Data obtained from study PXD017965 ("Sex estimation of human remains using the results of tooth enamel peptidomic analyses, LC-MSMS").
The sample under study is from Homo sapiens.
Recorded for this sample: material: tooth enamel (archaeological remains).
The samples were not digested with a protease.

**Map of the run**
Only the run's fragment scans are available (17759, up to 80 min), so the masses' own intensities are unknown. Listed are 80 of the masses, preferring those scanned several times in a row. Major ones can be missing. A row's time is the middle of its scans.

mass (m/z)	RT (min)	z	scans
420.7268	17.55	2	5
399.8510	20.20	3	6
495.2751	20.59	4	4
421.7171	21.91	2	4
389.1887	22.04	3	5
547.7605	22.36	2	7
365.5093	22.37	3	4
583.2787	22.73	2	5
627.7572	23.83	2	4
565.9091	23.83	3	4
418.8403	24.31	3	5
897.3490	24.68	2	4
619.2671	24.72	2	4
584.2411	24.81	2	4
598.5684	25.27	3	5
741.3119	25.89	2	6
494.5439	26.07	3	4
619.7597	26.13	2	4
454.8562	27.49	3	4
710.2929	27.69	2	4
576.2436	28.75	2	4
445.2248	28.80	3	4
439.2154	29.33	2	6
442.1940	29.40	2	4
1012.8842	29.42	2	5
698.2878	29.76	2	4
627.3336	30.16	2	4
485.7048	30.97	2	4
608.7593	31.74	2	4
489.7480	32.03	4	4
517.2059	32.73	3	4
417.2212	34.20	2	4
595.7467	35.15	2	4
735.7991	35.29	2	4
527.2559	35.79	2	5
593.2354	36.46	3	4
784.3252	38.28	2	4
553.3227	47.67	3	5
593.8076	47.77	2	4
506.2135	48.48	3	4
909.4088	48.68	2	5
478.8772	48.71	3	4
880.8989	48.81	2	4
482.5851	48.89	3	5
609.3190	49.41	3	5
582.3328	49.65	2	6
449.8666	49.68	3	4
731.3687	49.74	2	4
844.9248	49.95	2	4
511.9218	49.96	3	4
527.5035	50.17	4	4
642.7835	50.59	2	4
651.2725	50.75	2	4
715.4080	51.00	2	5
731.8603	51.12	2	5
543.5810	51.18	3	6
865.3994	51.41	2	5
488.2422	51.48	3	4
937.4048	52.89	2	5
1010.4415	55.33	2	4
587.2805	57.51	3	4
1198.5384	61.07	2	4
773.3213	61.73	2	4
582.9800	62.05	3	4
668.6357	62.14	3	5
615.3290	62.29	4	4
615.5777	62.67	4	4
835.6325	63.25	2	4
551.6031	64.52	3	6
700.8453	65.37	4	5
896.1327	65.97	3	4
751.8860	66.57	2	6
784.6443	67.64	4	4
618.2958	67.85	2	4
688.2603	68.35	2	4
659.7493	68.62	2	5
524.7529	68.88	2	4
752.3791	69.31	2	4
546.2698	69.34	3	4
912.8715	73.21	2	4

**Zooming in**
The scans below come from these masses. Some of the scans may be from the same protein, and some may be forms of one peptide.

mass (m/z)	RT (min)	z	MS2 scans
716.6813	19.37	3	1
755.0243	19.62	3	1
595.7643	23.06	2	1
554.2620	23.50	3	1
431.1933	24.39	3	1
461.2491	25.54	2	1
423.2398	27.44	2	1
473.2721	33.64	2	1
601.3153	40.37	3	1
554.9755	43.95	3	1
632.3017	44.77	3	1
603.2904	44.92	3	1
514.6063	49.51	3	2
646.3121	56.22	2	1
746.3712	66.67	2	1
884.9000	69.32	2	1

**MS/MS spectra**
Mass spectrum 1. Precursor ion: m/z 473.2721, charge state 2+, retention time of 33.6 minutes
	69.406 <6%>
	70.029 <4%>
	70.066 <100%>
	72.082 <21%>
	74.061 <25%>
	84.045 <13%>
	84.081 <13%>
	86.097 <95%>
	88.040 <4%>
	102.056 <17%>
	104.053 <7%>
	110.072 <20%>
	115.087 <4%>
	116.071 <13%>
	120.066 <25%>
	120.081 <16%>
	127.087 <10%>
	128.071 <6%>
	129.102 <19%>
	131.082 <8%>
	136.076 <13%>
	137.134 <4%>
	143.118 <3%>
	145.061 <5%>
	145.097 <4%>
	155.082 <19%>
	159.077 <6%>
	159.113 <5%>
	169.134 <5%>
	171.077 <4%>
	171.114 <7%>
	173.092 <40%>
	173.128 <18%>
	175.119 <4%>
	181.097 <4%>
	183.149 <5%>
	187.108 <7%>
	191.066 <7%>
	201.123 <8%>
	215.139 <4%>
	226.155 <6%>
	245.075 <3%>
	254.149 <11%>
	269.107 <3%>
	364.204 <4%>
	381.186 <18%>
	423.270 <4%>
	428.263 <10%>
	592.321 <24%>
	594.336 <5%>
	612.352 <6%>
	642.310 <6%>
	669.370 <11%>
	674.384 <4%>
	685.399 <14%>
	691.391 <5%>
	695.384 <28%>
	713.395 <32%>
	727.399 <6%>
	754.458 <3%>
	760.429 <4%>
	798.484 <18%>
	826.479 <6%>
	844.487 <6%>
Likeliest peptide: TGIRPSTIT
Confidence in the match: confident
From: Matrix metalloproteinase-20 (MMP20, O60882)
Peaks accounted for: 70.066 imm. P | 86.097 imm. L/I | 713.395 b7 | 695.384 b7-18 | 120.066 y1 | 74.061 a1 | 798.484 a8 | 102.056 y1-18 | 685.399 a7 | 254.149 b3-18 | 428.263 b4 | 131.082 a2 | 171.114 internal-GI | 844.487 y8 | 159.077 b2 | 612.352 b6 | 826.479 b8 | 594.336 b6-18 | 674.384 y6 | 215.139 y2-18 | 143.118 internal-GI-28

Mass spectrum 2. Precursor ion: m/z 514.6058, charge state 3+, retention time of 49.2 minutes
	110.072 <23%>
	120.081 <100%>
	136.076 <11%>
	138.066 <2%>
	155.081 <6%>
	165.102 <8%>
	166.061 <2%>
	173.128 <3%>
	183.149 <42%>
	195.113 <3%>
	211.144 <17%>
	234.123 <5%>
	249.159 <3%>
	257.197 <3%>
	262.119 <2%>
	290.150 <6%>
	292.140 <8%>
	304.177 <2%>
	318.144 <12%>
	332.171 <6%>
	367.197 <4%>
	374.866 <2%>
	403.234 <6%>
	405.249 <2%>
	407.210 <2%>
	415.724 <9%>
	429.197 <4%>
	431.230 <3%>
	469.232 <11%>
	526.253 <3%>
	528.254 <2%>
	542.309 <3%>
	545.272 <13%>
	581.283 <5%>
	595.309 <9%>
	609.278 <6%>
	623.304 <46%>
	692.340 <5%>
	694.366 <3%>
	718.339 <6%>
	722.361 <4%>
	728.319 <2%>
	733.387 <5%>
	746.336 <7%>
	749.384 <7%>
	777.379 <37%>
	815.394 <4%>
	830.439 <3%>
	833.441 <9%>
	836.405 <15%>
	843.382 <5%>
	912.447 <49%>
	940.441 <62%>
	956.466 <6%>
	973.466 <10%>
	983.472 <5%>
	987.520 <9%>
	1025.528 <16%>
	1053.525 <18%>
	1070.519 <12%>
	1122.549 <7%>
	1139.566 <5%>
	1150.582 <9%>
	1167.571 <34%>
Likeliest peptide: no confident match

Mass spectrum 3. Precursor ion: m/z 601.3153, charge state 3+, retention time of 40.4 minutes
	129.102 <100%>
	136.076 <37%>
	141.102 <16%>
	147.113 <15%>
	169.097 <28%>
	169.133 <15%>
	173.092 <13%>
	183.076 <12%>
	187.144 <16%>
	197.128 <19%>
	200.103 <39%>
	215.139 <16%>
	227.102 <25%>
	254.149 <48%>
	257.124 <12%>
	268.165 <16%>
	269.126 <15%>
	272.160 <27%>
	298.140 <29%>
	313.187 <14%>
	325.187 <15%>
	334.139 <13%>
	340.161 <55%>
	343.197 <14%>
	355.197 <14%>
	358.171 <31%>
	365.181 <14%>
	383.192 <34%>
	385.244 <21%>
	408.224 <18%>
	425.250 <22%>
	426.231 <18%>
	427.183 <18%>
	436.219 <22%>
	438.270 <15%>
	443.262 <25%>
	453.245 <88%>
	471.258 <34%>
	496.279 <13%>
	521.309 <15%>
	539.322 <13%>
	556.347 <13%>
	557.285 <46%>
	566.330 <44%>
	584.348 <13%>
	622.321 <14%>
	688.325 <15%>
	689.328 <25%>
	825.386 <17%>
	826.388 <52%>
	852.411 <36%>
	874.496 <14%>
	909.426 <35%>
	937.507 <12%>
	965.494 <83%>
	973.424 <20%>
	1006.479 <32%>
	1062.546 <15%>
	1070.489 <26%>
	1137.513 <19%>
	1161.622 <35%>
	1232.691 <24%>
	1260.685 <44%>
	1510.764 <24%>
Likeliest peptide: YKYDTEKEDVVSVVK
Confidence in the match: fairly confident
From: Matrix metalloproteinase-20 (MMP20, O60882)
Peaks accounted for: 129.102 y1-18 | 136.076 imm. Y | 1232.691 y11 | 1510.764 y13 | 147.113 y1 | 874.496 y8

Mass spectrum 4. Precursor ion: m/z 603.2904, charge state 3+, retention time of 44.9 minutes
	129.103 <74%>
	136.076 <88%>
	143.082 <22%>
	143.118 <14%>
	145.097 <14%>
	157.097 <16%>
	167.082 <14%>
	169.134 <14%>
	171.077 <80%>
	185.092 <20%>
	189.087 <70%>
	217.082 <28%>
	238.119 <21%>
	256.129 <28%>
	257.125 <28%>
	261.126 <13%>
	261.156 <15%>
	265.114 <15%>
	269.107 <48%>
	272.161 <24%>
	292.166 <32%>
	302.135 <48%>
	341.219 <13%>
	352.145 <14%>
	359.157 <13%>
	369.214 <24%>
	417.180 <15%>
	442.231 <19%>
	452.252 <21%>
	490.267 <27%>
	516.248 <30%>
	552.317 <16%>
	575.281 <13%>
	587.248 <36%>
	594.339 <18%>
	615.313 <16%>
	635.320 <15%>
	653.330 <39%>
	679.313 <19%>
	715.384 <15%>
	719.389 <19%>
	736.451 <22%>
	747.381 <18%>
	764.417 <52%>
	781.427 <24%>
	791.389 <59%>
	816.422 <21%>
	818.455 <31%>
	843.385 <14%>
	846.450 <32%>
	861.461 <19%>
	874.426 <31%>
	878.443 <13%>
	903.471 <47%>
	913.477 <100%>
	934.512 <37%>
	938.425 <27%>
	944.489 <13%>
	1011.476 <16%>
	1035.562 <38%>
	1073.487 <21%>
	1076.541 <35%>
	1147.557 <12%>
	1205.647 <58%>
Likeliest peptide: TDPSALM[+15.9949]YPTYKYKN
Confidence in the match: confident
From: Matrix metalloproteinase-20 (MMP20, O60882)
Peaks accounted for: 913.477 y7 | 136.076 imm. Y | 189.087 a2 | 653.330 internal-PTYKY | 1076.541 y8 | 516.248 internal-PSALM[+15.9949] | 217.082 b2 | 256.129 internal-PSA | 490.267 internal-PTYK | 369.214 internal-PSAL | 272.161 internal-SAL | 781.427 internal-PTYKYK | 816.422 y6 | 238.119 internal-PSA-18 | 679.313 internal-PSALM[+15.9949]Y | 552.317 y4 | 715.384 y5 | 261.156 y2

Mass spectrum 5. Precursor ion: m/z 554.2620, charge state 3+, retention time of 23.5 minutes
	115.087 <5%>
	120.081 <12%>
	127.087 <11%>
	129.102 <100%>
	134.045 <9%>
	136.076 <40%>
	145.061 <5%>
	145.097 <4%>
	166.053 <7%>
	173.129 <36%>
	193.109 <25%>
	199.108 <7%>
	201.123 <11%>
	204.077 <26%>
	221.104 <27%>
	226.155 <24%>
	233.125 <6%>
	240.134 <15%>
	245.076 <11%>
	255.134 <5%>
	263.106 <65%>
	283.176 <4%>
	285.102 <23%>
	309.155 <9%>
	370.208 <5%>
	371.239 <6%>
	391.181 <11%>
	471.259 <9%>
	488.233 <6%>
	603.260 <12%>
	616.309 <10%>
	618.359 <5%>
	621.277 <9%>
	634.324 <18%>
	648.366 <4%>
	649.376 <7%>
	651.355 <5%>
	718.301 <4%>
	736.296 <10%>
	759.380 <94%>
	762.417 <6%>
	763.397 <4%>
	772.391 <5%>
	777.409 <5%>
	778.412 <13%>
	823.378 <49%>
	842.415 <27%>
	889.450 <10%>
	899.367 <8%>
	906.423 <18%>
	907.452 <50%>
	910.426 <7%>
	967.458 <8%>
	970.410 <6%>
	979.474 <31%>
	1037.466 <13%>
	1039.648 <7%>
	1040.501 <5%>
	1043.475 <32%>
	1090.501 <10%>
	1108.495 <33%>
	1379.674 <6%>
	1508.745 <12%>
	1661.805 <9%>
Likeliest peptide: SGPKTYKYDTEKED
Confidence in the match: confident
From: Matrix metalloproteinase-20 (MMP20, O60882)
Peaks accounted for: 907.452 b8-18 | 136.076 imm. Y | 634.324 b6 | 603.260 y5-18 | 391.181 y3 | 245.076 y2-18 | 736.296 y6 | 616.309 b6-18 | 309.155 b6-17(2+) | 621.277 y5 | 471.259 b5 | 134.045 y1 | 899.367 y7 | 488.233 internal-TEKE | 762.417 b7 | 145.061 b2 | 1040.501 b9 | 618.359 internal-PKTYK | 370.208 b4 | 718.301 y6-18 | 283.176 internal-GPK

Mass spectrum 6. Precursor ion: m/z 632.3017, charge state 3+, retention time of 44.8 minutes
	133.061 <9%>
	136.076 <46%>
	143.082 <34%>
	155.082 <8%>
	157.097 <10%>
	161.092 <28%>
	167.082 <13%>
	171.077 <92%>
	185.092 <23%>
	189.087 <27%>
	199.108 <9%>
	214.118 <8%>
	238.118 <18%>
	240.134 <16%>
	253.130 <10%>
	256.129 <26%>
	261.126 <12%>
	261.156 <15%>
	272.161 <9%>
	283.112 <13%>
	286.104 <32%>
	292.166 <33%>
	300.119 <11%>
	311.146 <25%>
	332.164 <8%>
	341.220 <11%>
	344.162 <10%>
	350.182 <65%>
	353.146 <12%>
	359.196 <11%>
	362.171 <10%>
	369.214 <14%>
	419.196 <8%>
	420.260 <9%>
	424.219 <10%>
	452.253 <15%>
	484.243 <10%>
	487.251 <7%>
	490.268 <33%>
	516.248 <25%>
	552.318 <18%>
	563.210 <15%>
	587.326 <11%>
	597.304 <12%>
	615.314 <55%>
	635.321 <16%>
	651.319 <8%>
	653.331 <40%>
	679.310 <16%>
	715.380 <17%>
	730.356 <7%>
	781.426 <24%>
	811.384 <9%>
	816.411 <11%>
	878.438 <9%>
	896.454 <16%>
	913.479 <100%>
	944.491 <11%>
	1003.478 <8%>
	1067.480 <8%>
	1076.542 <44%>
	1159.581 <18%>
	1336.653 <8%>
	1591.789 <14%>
Against scan 4, the neutral mass is about 87.03 Da heavier. The peaks in common include scan 4's y2, y4, y5, y7 and y8.
Likeliest peptide: STDPSALM[+15.9949]YPTYKYKN
Confidence in the match: confident
From: Matrix metalloproteinase-20 (MMP20, O60882)
Peaks accounted for: 913.479 y7 | 171.077 b2-18 | 136.076 imm. Y | 1076.542 y8 | 653.331 internal-PTYKY | 490.268 internal-PTYK | 286.104 b3-18 | 161.092 a2 | 189.087 b2 | 256.129 internal-PSA | 516.248 internal-PSALM[+15.9949] | 781.426 internal-PTYKYK | 1159.581 y9-64 | 238.118 internal-PSA-18 | 552.318 y4 | 715.380 y5 | 896.454 y7-17 | 679.310 internal-PSALM[+15.9949]Y | 261.156 y2 | 1591.789 y13 | 369.214 internal-PSAL | 300.119 internal-DPS | 424.219 y3 | 362.171 internal-YPT | 344.162 internal-YPT-18 | 133.061 y1 | 272.161 internal-SAL | 420.260 internal-KYK | 332.164 internal-ALM[+15.9949] | 1336.653 y10 | 419.196 internal-SALM[+15.9949]

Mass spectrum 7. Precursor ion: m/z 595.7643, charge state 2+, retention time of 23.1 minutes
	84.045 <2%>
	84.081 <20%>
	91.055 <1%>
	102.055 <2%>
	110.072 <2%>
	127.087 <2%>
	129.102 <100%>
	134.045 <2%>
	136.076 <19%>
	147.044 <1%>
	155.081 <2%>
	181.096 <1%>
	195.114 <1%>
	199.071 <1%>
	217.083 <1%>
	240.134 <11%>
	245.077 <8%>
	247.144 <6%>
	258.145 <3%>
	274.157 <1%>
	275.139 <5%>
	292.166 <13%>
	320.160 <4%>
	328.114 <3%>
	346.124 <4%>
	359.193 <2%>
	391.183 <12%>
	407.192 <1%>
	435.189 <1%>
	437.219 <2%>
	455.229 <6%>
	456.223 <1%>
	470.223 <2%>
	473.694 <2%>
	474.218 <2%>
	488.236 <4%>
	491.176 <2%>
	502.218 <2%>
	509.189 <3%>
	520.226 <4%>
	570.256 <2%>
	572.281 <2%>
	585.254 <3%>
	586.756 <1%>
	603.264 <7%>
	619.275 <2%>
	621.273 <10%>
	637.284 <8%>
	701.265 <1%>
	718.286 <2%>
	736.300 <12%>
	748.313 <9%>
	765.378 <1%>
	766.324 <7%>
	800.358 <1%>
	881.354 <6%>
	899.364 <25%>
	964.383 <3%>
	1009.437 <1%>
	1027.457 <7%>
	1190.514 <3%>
Against scan 5, this peptide measures about 470.25 Da lighter. Recurring here: scan 5's y1, y3, y5, y6 and y7. Moved by the same mass: that scan's b7 to 292.166 (b2 here), b9 to 570.256 (b4 here).
Likeliest peptide: YKYDTEKED
Confidence in the match: confident
From: Matrix metalloproteinase-20 (MMP20, O60882)
Peaks accounted for: 899.364 y7 | 84.081 imm. K-17 | 136.076 imm. Y | 292.166 b2 | 391.183 y3 | 736.300 y6 | 621.273 y5 | 245.077 y2-18 | 603.264 y5-18 | 1027.457 y8 | 455.229 b3 | 881.354 y7-18 | 275.139 b2-17 | 488.236 internal-TEKE | 520.226 y4 | 346.124 internal-DTE | 328.114 internal-DTE-18 | 509.189 internal-YDTE | 134.045 y1 | 102.055 imm. E | 718.286 y6-18 | 570.256 b4 | 502.218 y4-18 | 437.219 b3-18 | 359.193 internal-TEK | 474.218 internal-DTEK | 84.045 imm. E-18 | 274.157 b2-18 | 407.192 internal-KYD | 586.756 prec-18(2+)

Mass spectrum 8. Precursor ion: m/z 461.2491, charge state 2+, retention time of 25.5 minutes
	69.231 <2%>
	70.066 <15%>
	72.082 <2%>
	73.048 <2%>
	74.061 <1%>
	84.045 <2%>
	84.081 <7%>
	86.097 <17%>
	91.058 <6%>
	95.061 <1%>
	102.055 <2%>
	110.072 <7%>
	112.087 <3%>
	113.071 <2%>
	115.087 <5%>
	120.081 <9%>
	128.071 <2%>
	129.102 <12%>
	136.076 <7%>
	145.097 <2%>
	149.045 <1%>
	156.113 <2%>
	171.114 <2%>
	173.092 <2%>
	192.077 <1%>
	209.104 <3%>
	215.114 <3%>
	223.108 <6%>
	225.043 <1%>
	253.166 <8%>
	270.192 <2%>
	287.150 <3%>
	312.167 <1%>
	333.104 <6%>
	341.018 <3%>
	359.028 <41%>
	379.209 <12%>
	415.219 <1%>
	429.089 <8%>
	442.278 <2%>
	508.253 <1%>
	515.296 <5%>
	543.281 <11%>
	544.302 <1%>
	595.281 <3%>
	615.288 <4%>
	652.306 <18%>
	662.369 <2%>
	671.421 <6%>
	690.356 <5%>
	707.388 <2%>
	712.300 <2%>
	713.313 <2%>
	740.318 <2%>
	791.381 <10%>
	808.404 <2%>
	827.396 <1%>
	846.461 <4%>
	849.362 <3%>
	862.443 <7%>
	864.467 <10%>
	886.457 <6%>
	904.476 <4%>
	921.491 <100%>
Likeliest peptide: LRGSEFRG
Confidence in the match: confident
From: Collagen alpha-1(XVII) chain (COL17A1, Q9UMD9)
Peaks accounted for: 921.491 prec | 652.306 y6 | 86.097 imm. L/I | 379.209 y3 | 543.281 b5 | 791.381 y7-17 | 120.081 imm. F | 253.166 b2-17 | 515.296 a5 | 690.356 b6 | 846.461 b7 | 215.114 y2-17 | 112.087 imm. R-17 | 595.281 y5 | 270.192 b2 | 102.055 imm. E | 84.045 imm. E-18 | 808.404 y7 | 508.253 y4 | 415.219 b7-17(2+)

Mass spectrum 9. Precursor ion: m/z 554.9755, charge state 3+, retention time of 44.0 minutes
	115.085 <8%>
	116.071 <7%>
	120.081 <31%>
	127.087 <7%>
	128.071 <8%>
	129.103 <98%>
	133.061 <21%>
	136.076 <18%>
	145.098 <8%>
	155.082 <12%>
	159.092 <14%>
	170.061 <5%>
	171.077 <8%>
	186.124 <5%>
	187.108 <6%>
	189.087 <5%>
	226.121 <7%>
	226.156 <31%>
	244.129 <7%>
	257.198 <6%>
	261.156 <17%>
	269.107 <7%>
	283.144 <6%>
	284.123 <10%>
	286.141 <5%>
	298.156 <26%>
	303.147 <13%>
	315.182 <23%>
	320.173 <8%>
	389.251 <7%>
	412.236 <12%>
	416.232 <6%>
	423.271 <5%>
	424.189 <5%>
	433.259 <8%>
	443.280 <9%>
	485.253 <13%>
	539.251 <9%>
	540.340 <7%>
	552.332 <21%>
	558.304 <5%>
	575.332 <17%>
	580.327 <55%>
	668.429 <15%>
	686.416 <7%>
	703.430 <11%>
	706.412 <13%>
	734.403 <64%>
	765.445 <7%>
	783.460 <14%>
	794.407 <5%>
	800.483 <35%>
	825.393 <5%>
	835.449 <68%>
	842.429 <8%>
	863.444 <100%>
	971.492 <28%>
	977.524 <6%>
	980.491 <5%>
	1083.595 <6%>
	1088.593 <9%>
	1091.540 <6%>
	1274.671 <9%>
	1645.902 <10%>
Likeliest peptide: YRLFPGEPKWKKN
Confidence in the match: confident
From: Matrix metalloproteinase-20 (MMP20, O60882)
Peaks accounted for: 863.444 b7 | 835.449 a7 | 734.403 b6 | 580.327 b4 | 800.483 y6 | 226.156 internal-PK | 120.081 imm. F | 315.182 internal-KW | 133.061 y1 | 552.332 a4 | 136.076 imm. Y | 575.332 y4 | 261.156 y2 | 668.429 internal-PKWKK | 783.460 y6-17 | 159.092 imm. W | 303.147 b2-17 | 412.236 internal-PKW | 155.082 internal-PG | 703.430 y5 | 284.123 internal-PGE | 1088.593 b9 | 1274.671 b10 | 443.280 internal-KWK | 320.173 b2 | 433.259 b3 | 127.087 internal-PG-28 | 389.251 y3 | 244.129 y2-17 | 416.232 b3-17 | 257.198 internal-KK | 1083.595 y9 | 558.304 y4-17

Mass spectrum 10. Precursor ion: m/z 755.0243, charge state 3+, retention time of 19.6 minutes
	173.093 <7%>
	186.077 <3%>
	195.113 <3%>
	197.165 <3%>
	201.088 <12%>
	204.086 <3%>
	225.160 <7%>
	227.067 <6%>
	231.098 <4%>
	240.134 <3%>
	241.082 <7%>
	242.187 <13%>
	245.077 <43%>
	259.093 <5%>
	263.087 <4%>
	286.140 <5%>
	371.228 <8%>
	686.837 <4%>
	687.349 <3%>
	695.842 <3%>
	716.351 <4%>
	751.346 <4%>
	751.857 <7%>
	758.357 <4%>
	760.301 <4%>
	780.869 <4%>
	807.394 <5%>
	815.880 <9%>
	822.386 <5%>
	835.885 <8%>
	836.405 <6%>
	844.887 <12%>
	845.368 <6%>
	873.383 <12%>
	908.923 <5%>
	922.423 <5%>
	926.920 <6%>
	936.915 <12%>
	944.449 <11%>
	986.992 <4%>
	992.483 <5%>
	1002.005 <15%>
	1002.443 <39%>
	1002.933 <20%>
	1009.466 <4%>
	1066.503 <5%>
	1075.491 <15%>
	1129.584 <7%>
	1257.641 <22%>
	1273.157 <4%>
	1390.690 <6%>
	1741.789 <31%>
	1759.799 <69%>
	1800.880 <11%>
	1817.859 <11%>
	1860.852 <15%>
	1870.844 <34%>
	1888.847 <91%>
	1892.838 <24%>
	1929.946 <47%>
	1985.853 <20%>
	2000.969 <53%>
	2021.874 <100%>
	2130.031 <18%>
Likeliest peptide: LKEEEEDKKRKEEEEAED
Confidence in the match: confident
From: Calreticulin (CALR, P27797)
Peaks accounted for: 2021.874 y16 | 2000.969 b16 | 1929.946 b15 | 245.077 y2-18 | 1002.443 y16-18(2+) | 1892.838 y15 | 1002.933 y16-17(2+) | 2130.031 b17 | 1075.491 y17(2+) | 242.187 b2 | 873.383 b7 | 201.088 internal-EA | 1800.880 b14 | 371.228 b3 | 241.082 internal-EE-18 | 1129.584 b9 | 173.093 internal-EA-28 | 225.160 b2-17 | 1390.690 y11 | 259.093 internal-EE | 1066.503 y17-18(2+) | 992.483 b16-17(2+) | 686.837 y11-18(2+) | 263.087 y2 | 758.357 b6 | 231.098 internal-EE-28 | 695.842 y11(2+)

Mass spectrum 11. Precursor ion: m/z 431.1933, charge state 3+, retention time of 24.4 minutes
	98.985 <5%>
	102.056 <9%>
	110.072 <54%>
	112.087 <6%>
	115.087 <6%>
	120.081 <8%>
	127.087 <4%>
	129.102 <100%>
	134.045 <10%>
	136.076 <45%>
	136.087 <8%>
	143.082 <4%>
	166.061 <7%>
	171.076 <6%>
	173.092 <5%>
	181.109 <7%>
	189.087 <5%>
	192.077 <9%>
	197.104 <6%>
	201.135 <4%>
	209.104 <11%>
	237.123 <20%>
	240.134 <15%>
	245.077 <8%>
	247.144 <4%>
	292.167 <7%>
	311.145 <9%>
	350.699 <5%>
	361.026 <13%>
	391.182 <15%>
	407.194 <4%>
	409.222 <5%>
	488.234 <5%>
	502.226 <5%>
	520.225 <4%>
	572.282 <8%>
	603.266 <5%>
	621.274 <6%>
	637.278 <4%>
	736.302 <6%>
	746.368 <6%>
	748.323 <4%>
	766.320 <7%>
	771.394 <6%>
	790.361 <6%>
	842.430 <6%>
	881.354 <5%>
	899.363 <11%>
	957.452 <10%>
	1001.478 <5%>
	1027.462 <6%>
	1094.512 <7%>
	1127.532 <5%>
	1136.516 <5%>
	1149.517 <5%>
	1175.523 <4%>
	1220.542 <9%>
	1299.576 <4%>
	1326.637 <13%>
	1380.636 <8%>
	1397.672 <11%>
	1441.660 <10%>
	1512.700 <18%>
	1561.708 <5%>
Compared with scan 7, the neutral mass is about 101.04 Da heavier. Recurring here: that scan's y1, y3, y4, y5, y6, y7 and y8.
Likeliest peptide: TYKYDTEKED
Confidence in the match: confident
From: Matrix metalloproteinase-20 (MMP20, O60882)
Peaks accounted for: 136.076 imm. Y | 237.123 a2 | 391.182 y3 | 899.363 y7 | 134.045 y1 | 311.145 y5(2+) | 102.056 imm. E | 245.077 y2-18 | 1027.462 y8 | 736.302 y6 | 621.274 y5 | 881.354 y7-18 | 603.266 y5-18 | 488.234 internal-TEKE | 520.225 y4 | 407.194 internal-KYD

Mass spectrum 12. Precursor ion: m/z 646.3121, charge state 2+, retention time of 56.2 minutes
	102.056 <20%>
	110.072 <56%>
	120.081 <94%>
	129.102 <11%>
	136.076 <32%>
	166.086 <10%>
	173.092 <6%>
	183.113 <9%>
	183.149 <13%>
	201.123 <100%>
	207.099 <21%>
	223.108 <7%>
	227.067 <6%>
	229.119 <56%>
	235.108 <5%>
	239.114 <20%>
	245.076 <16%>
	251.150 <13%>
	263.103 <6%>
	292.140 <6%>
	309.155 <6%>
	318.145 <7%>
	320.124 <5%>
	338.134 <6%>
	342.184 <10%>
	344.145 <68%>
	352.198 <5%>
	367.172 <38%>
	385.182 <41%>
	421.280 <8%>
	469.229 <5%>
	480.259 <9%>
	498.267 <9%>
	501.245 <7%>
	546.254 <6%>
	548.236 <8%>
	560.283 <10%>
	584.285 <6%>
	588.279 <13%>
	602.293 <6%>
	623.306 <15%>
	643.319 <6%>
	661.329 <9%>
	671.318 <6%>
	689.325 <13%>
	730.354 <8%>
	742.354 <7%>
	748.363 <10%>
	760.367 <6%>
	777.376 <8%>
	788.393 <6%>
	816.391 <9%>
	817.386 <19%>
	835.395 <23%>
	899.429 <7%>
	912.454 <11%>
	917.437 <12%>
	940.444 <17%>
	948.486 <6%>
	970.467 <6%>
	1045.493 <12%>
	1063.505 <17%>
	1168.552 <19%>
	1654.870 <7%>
Likeliest peptide: VEDLSSYLHTAG
Confidence in the match: confident
From: Collagen alpha-1(XVII) chain (COL17A1, Q9UMD9)
Peaks accounted for: 201.123 a2 | 344.145 b3 | 110.072 imm. H | 229.119 b2 | 385.182 y4 | 367.172 y4-18 | 136.076 imm. Y | 835.395 y8 | 102.056 imm. E | 239.114 internal-HT | 817.386 y8-18 | 1063.505 y10 | 245.076 internal-ED | 251.150 internal-LH | 1045.493 y10-18 | 748.363 y7 | 498.267 y5 | 480.259 y5-18 | 661.329 y6 | 730.354 y7-18 | 501.245 internal-SYLH | 338.134 internal-SSY | 173.092 internal-TA | 643.319 y6-18 | 948.486 y9 | 227.067 internal-ED-18 | 320.124 internal-SSY-18 | 352.198 internal-LHT

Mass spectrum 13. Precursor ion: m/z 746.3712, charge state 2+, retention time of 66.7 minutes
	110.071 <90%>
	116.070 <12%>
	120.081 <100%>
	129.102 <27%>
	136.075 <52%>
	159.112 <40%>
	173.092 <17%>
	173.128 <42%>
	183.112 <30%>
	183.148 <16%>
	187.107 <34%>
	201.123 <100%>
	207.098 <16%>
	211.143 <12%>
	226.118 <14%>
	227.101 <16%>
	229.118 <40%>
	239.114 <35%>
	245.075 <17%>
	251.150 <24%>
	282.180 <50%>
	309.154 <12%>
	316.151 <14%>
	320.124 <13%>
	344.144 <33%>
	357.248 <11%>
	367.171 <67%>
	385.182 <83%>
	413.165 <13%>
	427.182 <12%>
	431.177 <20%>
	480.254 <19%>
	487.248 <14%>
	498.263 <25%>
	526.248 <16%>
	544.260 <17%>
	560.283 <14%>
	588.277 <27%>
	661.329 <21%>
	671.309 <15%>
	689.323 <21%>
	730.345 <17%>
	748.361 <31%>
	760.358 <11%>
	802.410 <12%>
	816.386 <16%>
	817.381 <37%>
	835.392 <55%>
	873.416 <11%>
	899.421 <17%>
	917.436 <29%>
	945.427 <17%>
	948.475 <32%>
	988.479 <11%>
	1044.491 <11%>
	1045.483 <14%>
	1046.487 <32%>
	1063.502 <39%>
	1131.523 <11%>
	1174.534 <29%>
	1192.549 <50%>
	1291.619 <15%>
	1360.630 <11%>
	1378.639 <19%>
Against scan 12, this peptide measures about 200.12 Da heavier. Shared peaks include scan 12's y4, y5, y6, y7, y8, y9 and y10. Moved by the same mass: scan 12's b3 to 544.260 (b5 here).
Likeliest peptide: ISVEDLSSYLHTAG
Confidence in the match: confident
From: Collagen alpha-1(XVII) chain (COL17A1, Q9UMD9)
Peaks accounted for: 201.123 b2 | 110.071 imm. H | 385.182 y4 | 367.171 y4-18 | 835.392 y8 | 136.075 imm. Y | 282.180 b3-18 | 1192.549 y11 | 173.128 a2 | 159.112 internal-SV-28 | 229.118 internal-VE | 1063.502 y10 | 817.381 y8-18 | 239.114 internal-HT | 187.107 internal-SV | 344.144 internal-VED | 948.475 y9 | 748.361 y7 | 183.112 b2-18 | 1174.534 y11-18 | 498.263 y5 | 251.150 internal-LH | 661.329 y6 | 431.177 internal-SVED | 1378.639 y13 | 480.254 y5-18 | 730.345 y7-18 | 544.260 b5 | 173.092 internal-TA | 245.075 internal-ED | 526.248 b5-18 | 1291.619 y12 | 316.151 internal-SVE | 1045.483 y10-18 | 1360.630 y13-18

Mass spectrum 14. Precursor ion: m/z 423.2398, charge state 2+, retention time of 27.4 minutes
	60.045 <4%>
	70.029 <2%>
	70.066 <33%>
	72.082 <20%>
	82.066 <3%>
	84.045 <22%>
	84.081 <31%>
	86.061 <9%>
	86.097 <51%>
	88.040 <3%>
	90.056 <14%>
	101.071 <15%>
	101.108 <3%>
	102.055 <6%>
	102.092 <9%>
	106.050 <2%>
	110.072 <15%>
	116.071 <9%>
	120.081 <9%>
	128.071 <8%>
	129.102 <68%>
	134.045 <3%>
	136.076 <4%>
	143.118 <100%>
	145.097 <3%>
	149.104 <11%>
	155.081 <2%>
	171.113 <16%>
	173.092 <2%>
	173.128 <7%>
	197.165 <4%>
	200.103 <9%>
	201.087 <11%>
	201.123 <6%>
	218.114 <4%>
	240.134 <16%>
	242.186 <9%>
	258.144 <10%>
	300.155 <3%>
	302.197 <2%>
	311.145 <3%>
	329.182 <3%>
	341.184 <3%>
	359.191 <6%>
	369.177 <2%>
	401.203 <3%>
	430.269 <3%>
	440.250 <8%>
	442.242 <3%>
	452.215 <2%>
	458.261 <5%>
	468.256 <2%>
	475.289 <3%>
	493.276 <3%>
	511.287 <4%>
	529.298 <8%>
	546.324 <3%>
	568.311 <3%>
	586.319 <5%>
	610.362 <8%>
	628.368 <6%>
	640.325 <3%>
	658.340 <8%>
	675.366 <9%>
Likeliest peptide: no confident match

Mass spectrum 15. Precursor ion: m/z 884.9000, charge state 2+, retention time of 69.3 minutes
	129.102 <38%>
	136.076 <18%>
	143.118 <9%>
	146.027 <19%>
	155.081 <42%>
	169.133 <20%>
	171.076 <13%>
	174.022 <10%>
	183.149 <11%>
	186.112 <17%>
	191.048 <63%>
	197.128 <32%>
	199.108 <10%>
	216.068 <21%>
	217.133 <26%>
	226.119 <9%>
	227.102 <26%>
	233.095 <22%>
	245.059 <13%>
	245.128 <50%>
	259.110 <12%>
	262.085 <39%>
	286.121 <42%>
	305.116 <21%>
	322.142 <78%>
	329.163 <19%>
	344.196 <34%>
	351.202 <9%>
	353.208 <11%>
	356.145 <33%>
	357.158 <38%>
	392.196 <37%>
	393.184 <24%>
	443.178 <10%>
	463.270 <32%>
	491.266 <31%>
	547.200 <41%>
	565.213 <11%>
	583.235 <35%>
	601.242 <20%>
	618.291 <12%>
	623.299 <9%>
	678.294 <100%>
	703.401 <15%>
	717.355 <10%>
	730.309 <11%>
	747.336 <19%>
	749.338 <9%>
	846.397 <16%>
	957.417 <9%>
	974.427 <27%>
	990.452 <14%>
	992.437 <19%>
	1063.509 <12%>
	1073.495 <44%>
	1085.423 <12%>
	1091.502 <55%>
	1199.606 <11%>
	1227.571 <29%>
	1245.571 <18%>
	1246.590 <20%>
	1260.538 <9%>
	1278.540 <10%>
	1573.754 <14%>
Likeliest peptide: unassigned

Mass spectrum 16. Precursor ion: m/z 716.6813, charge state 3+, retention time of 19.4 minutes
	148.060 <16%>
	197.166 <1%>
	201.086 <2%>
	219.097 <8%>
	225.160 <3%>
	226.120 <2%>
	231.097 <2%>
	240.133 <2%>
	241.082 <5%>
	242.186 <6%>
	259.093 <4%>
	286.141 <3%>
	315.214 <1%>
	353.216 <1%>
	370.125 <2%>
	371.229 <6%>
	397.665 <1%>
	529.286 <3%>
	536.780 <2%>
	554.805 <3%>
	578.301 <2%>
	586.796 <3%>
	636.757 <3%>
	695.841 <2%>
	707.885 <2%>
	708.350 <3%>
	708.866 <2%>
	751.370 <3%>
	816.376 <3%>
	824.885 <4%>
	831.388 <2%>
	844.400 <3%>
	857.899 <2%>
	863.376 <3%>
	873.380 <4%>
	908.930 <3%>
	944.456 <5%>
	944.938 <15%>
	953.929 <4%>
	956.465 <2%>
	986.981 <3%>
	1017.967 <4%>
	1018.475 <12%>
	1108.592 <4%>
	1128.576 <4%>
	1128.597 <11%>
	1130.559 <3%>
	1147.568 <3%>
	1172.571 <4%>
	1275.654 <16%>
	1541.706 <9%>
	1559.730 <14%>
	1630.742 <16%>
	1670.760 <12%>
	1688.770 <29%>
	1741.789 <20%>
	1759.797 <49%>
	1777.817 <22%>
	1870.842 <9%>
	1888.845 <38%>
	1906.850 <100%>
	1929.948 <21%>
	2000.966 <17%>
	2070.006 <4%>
Compared with scan 10, this peptide measures about 115.03 Da lighter. Recurring here: that scan's b2, b3, b7, b15 and b16. Shifted by that mass, divided by the ion's charge: that scan's y2 to 148.060 (y1 here), y11 to 1275.654 (y10 here), y15 to 1777.817 (y14 here), y16 to 1906.850 (y15 here), y17(2+) to 1017.967 (y16(2+) here).
Likeliest peptide: LKEEEEDKKRKEEEEAE
Confidence in the match: confident
From: Calreticulin (CALR, P27797)
Peaks accounted for: 1906.850 y15 | 1759.797 y14-18 | 1888.845 y15-18 | 1777.817 y14 | 1929.948 b15 | 2000.966 b16 | 1275.654 y10 | 148.060 y1 | 1630.742 y13-18 | 944.938 y15-18(2+) | 219.097 y2 | 242.186 b2 | 371.229 b3 | 241.082 internal-EE-18 | 1017.967 y16(2+) | 873.380 b7 | 953.929 y15(2+) | 259.093 internal-EE | 824.885 y13(2+) | 863.376 y7 | 1147.568 y9 | 751.370 y12-18(2+) | 816.376 y13-17(2+) | 225.160 b2-17 | 956.465 b15-18(2+) | 201.086 y2-18 | 695.841 y11(2+) | 231.097 internal-EE-28 | 353.216 b3-18

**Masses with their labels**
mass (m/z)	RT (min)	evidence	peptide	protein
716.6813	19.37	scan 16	LKEEEEDKKRKEEEEAE	CALR
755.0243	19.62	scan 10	LKEEEEDKKRKEEEEAED	CALR
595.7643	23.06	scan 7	YKYDTEKED	MMP20
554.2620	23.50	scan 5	SGPKTYKYDTEKED	MMP20
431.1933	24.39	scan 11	TYKYDTEKED	MMP20
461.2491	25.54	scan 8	LRGSEFRG	COL17A1
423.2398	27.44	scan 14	not assigned	-
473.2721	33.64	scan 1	TGIRPSTIT	MMP20
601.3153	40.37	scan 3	YKYDTEKEDVVSVVK	MMP20
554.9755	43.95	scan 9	YRLFPGEPKWKKN	MMP20
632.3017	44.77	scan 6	STDPSALM[+15.9949]YPTYKYKN	MMP20
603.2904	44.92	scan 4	TDPSALM[+15.9949]YPTYKYKN	MMP20
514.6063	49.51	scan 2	not assigned	-
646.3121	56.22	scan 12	VEDLSSYLHTAG	COL17A1
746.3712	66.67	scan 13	ISVEDLSSYLHTAG	COL17A1
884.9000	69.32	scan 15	not assigned	-

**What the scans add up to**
- Scans 1, 3, 4, 5, 6, 7, 9 and 11: 8 peptides of Matrix metalloproteinase-20 (MMP20, O60882). These scans cover residues 108-120, 237-252, 329-337 and 457-476 of its 483 residues.
- Scans 8, 12 and 13: 3 peptides of Collagen alpha-1(XVII) chain (COL17A1, Q9UMD9). These scans cover residues 1168-1175 and 1196-1209 of its 1497 residues.
- Scans 10 and 16: 2 peptides of Calreticulin (CALR, P27797). These scans cover residues 367-384 of its 417 residues.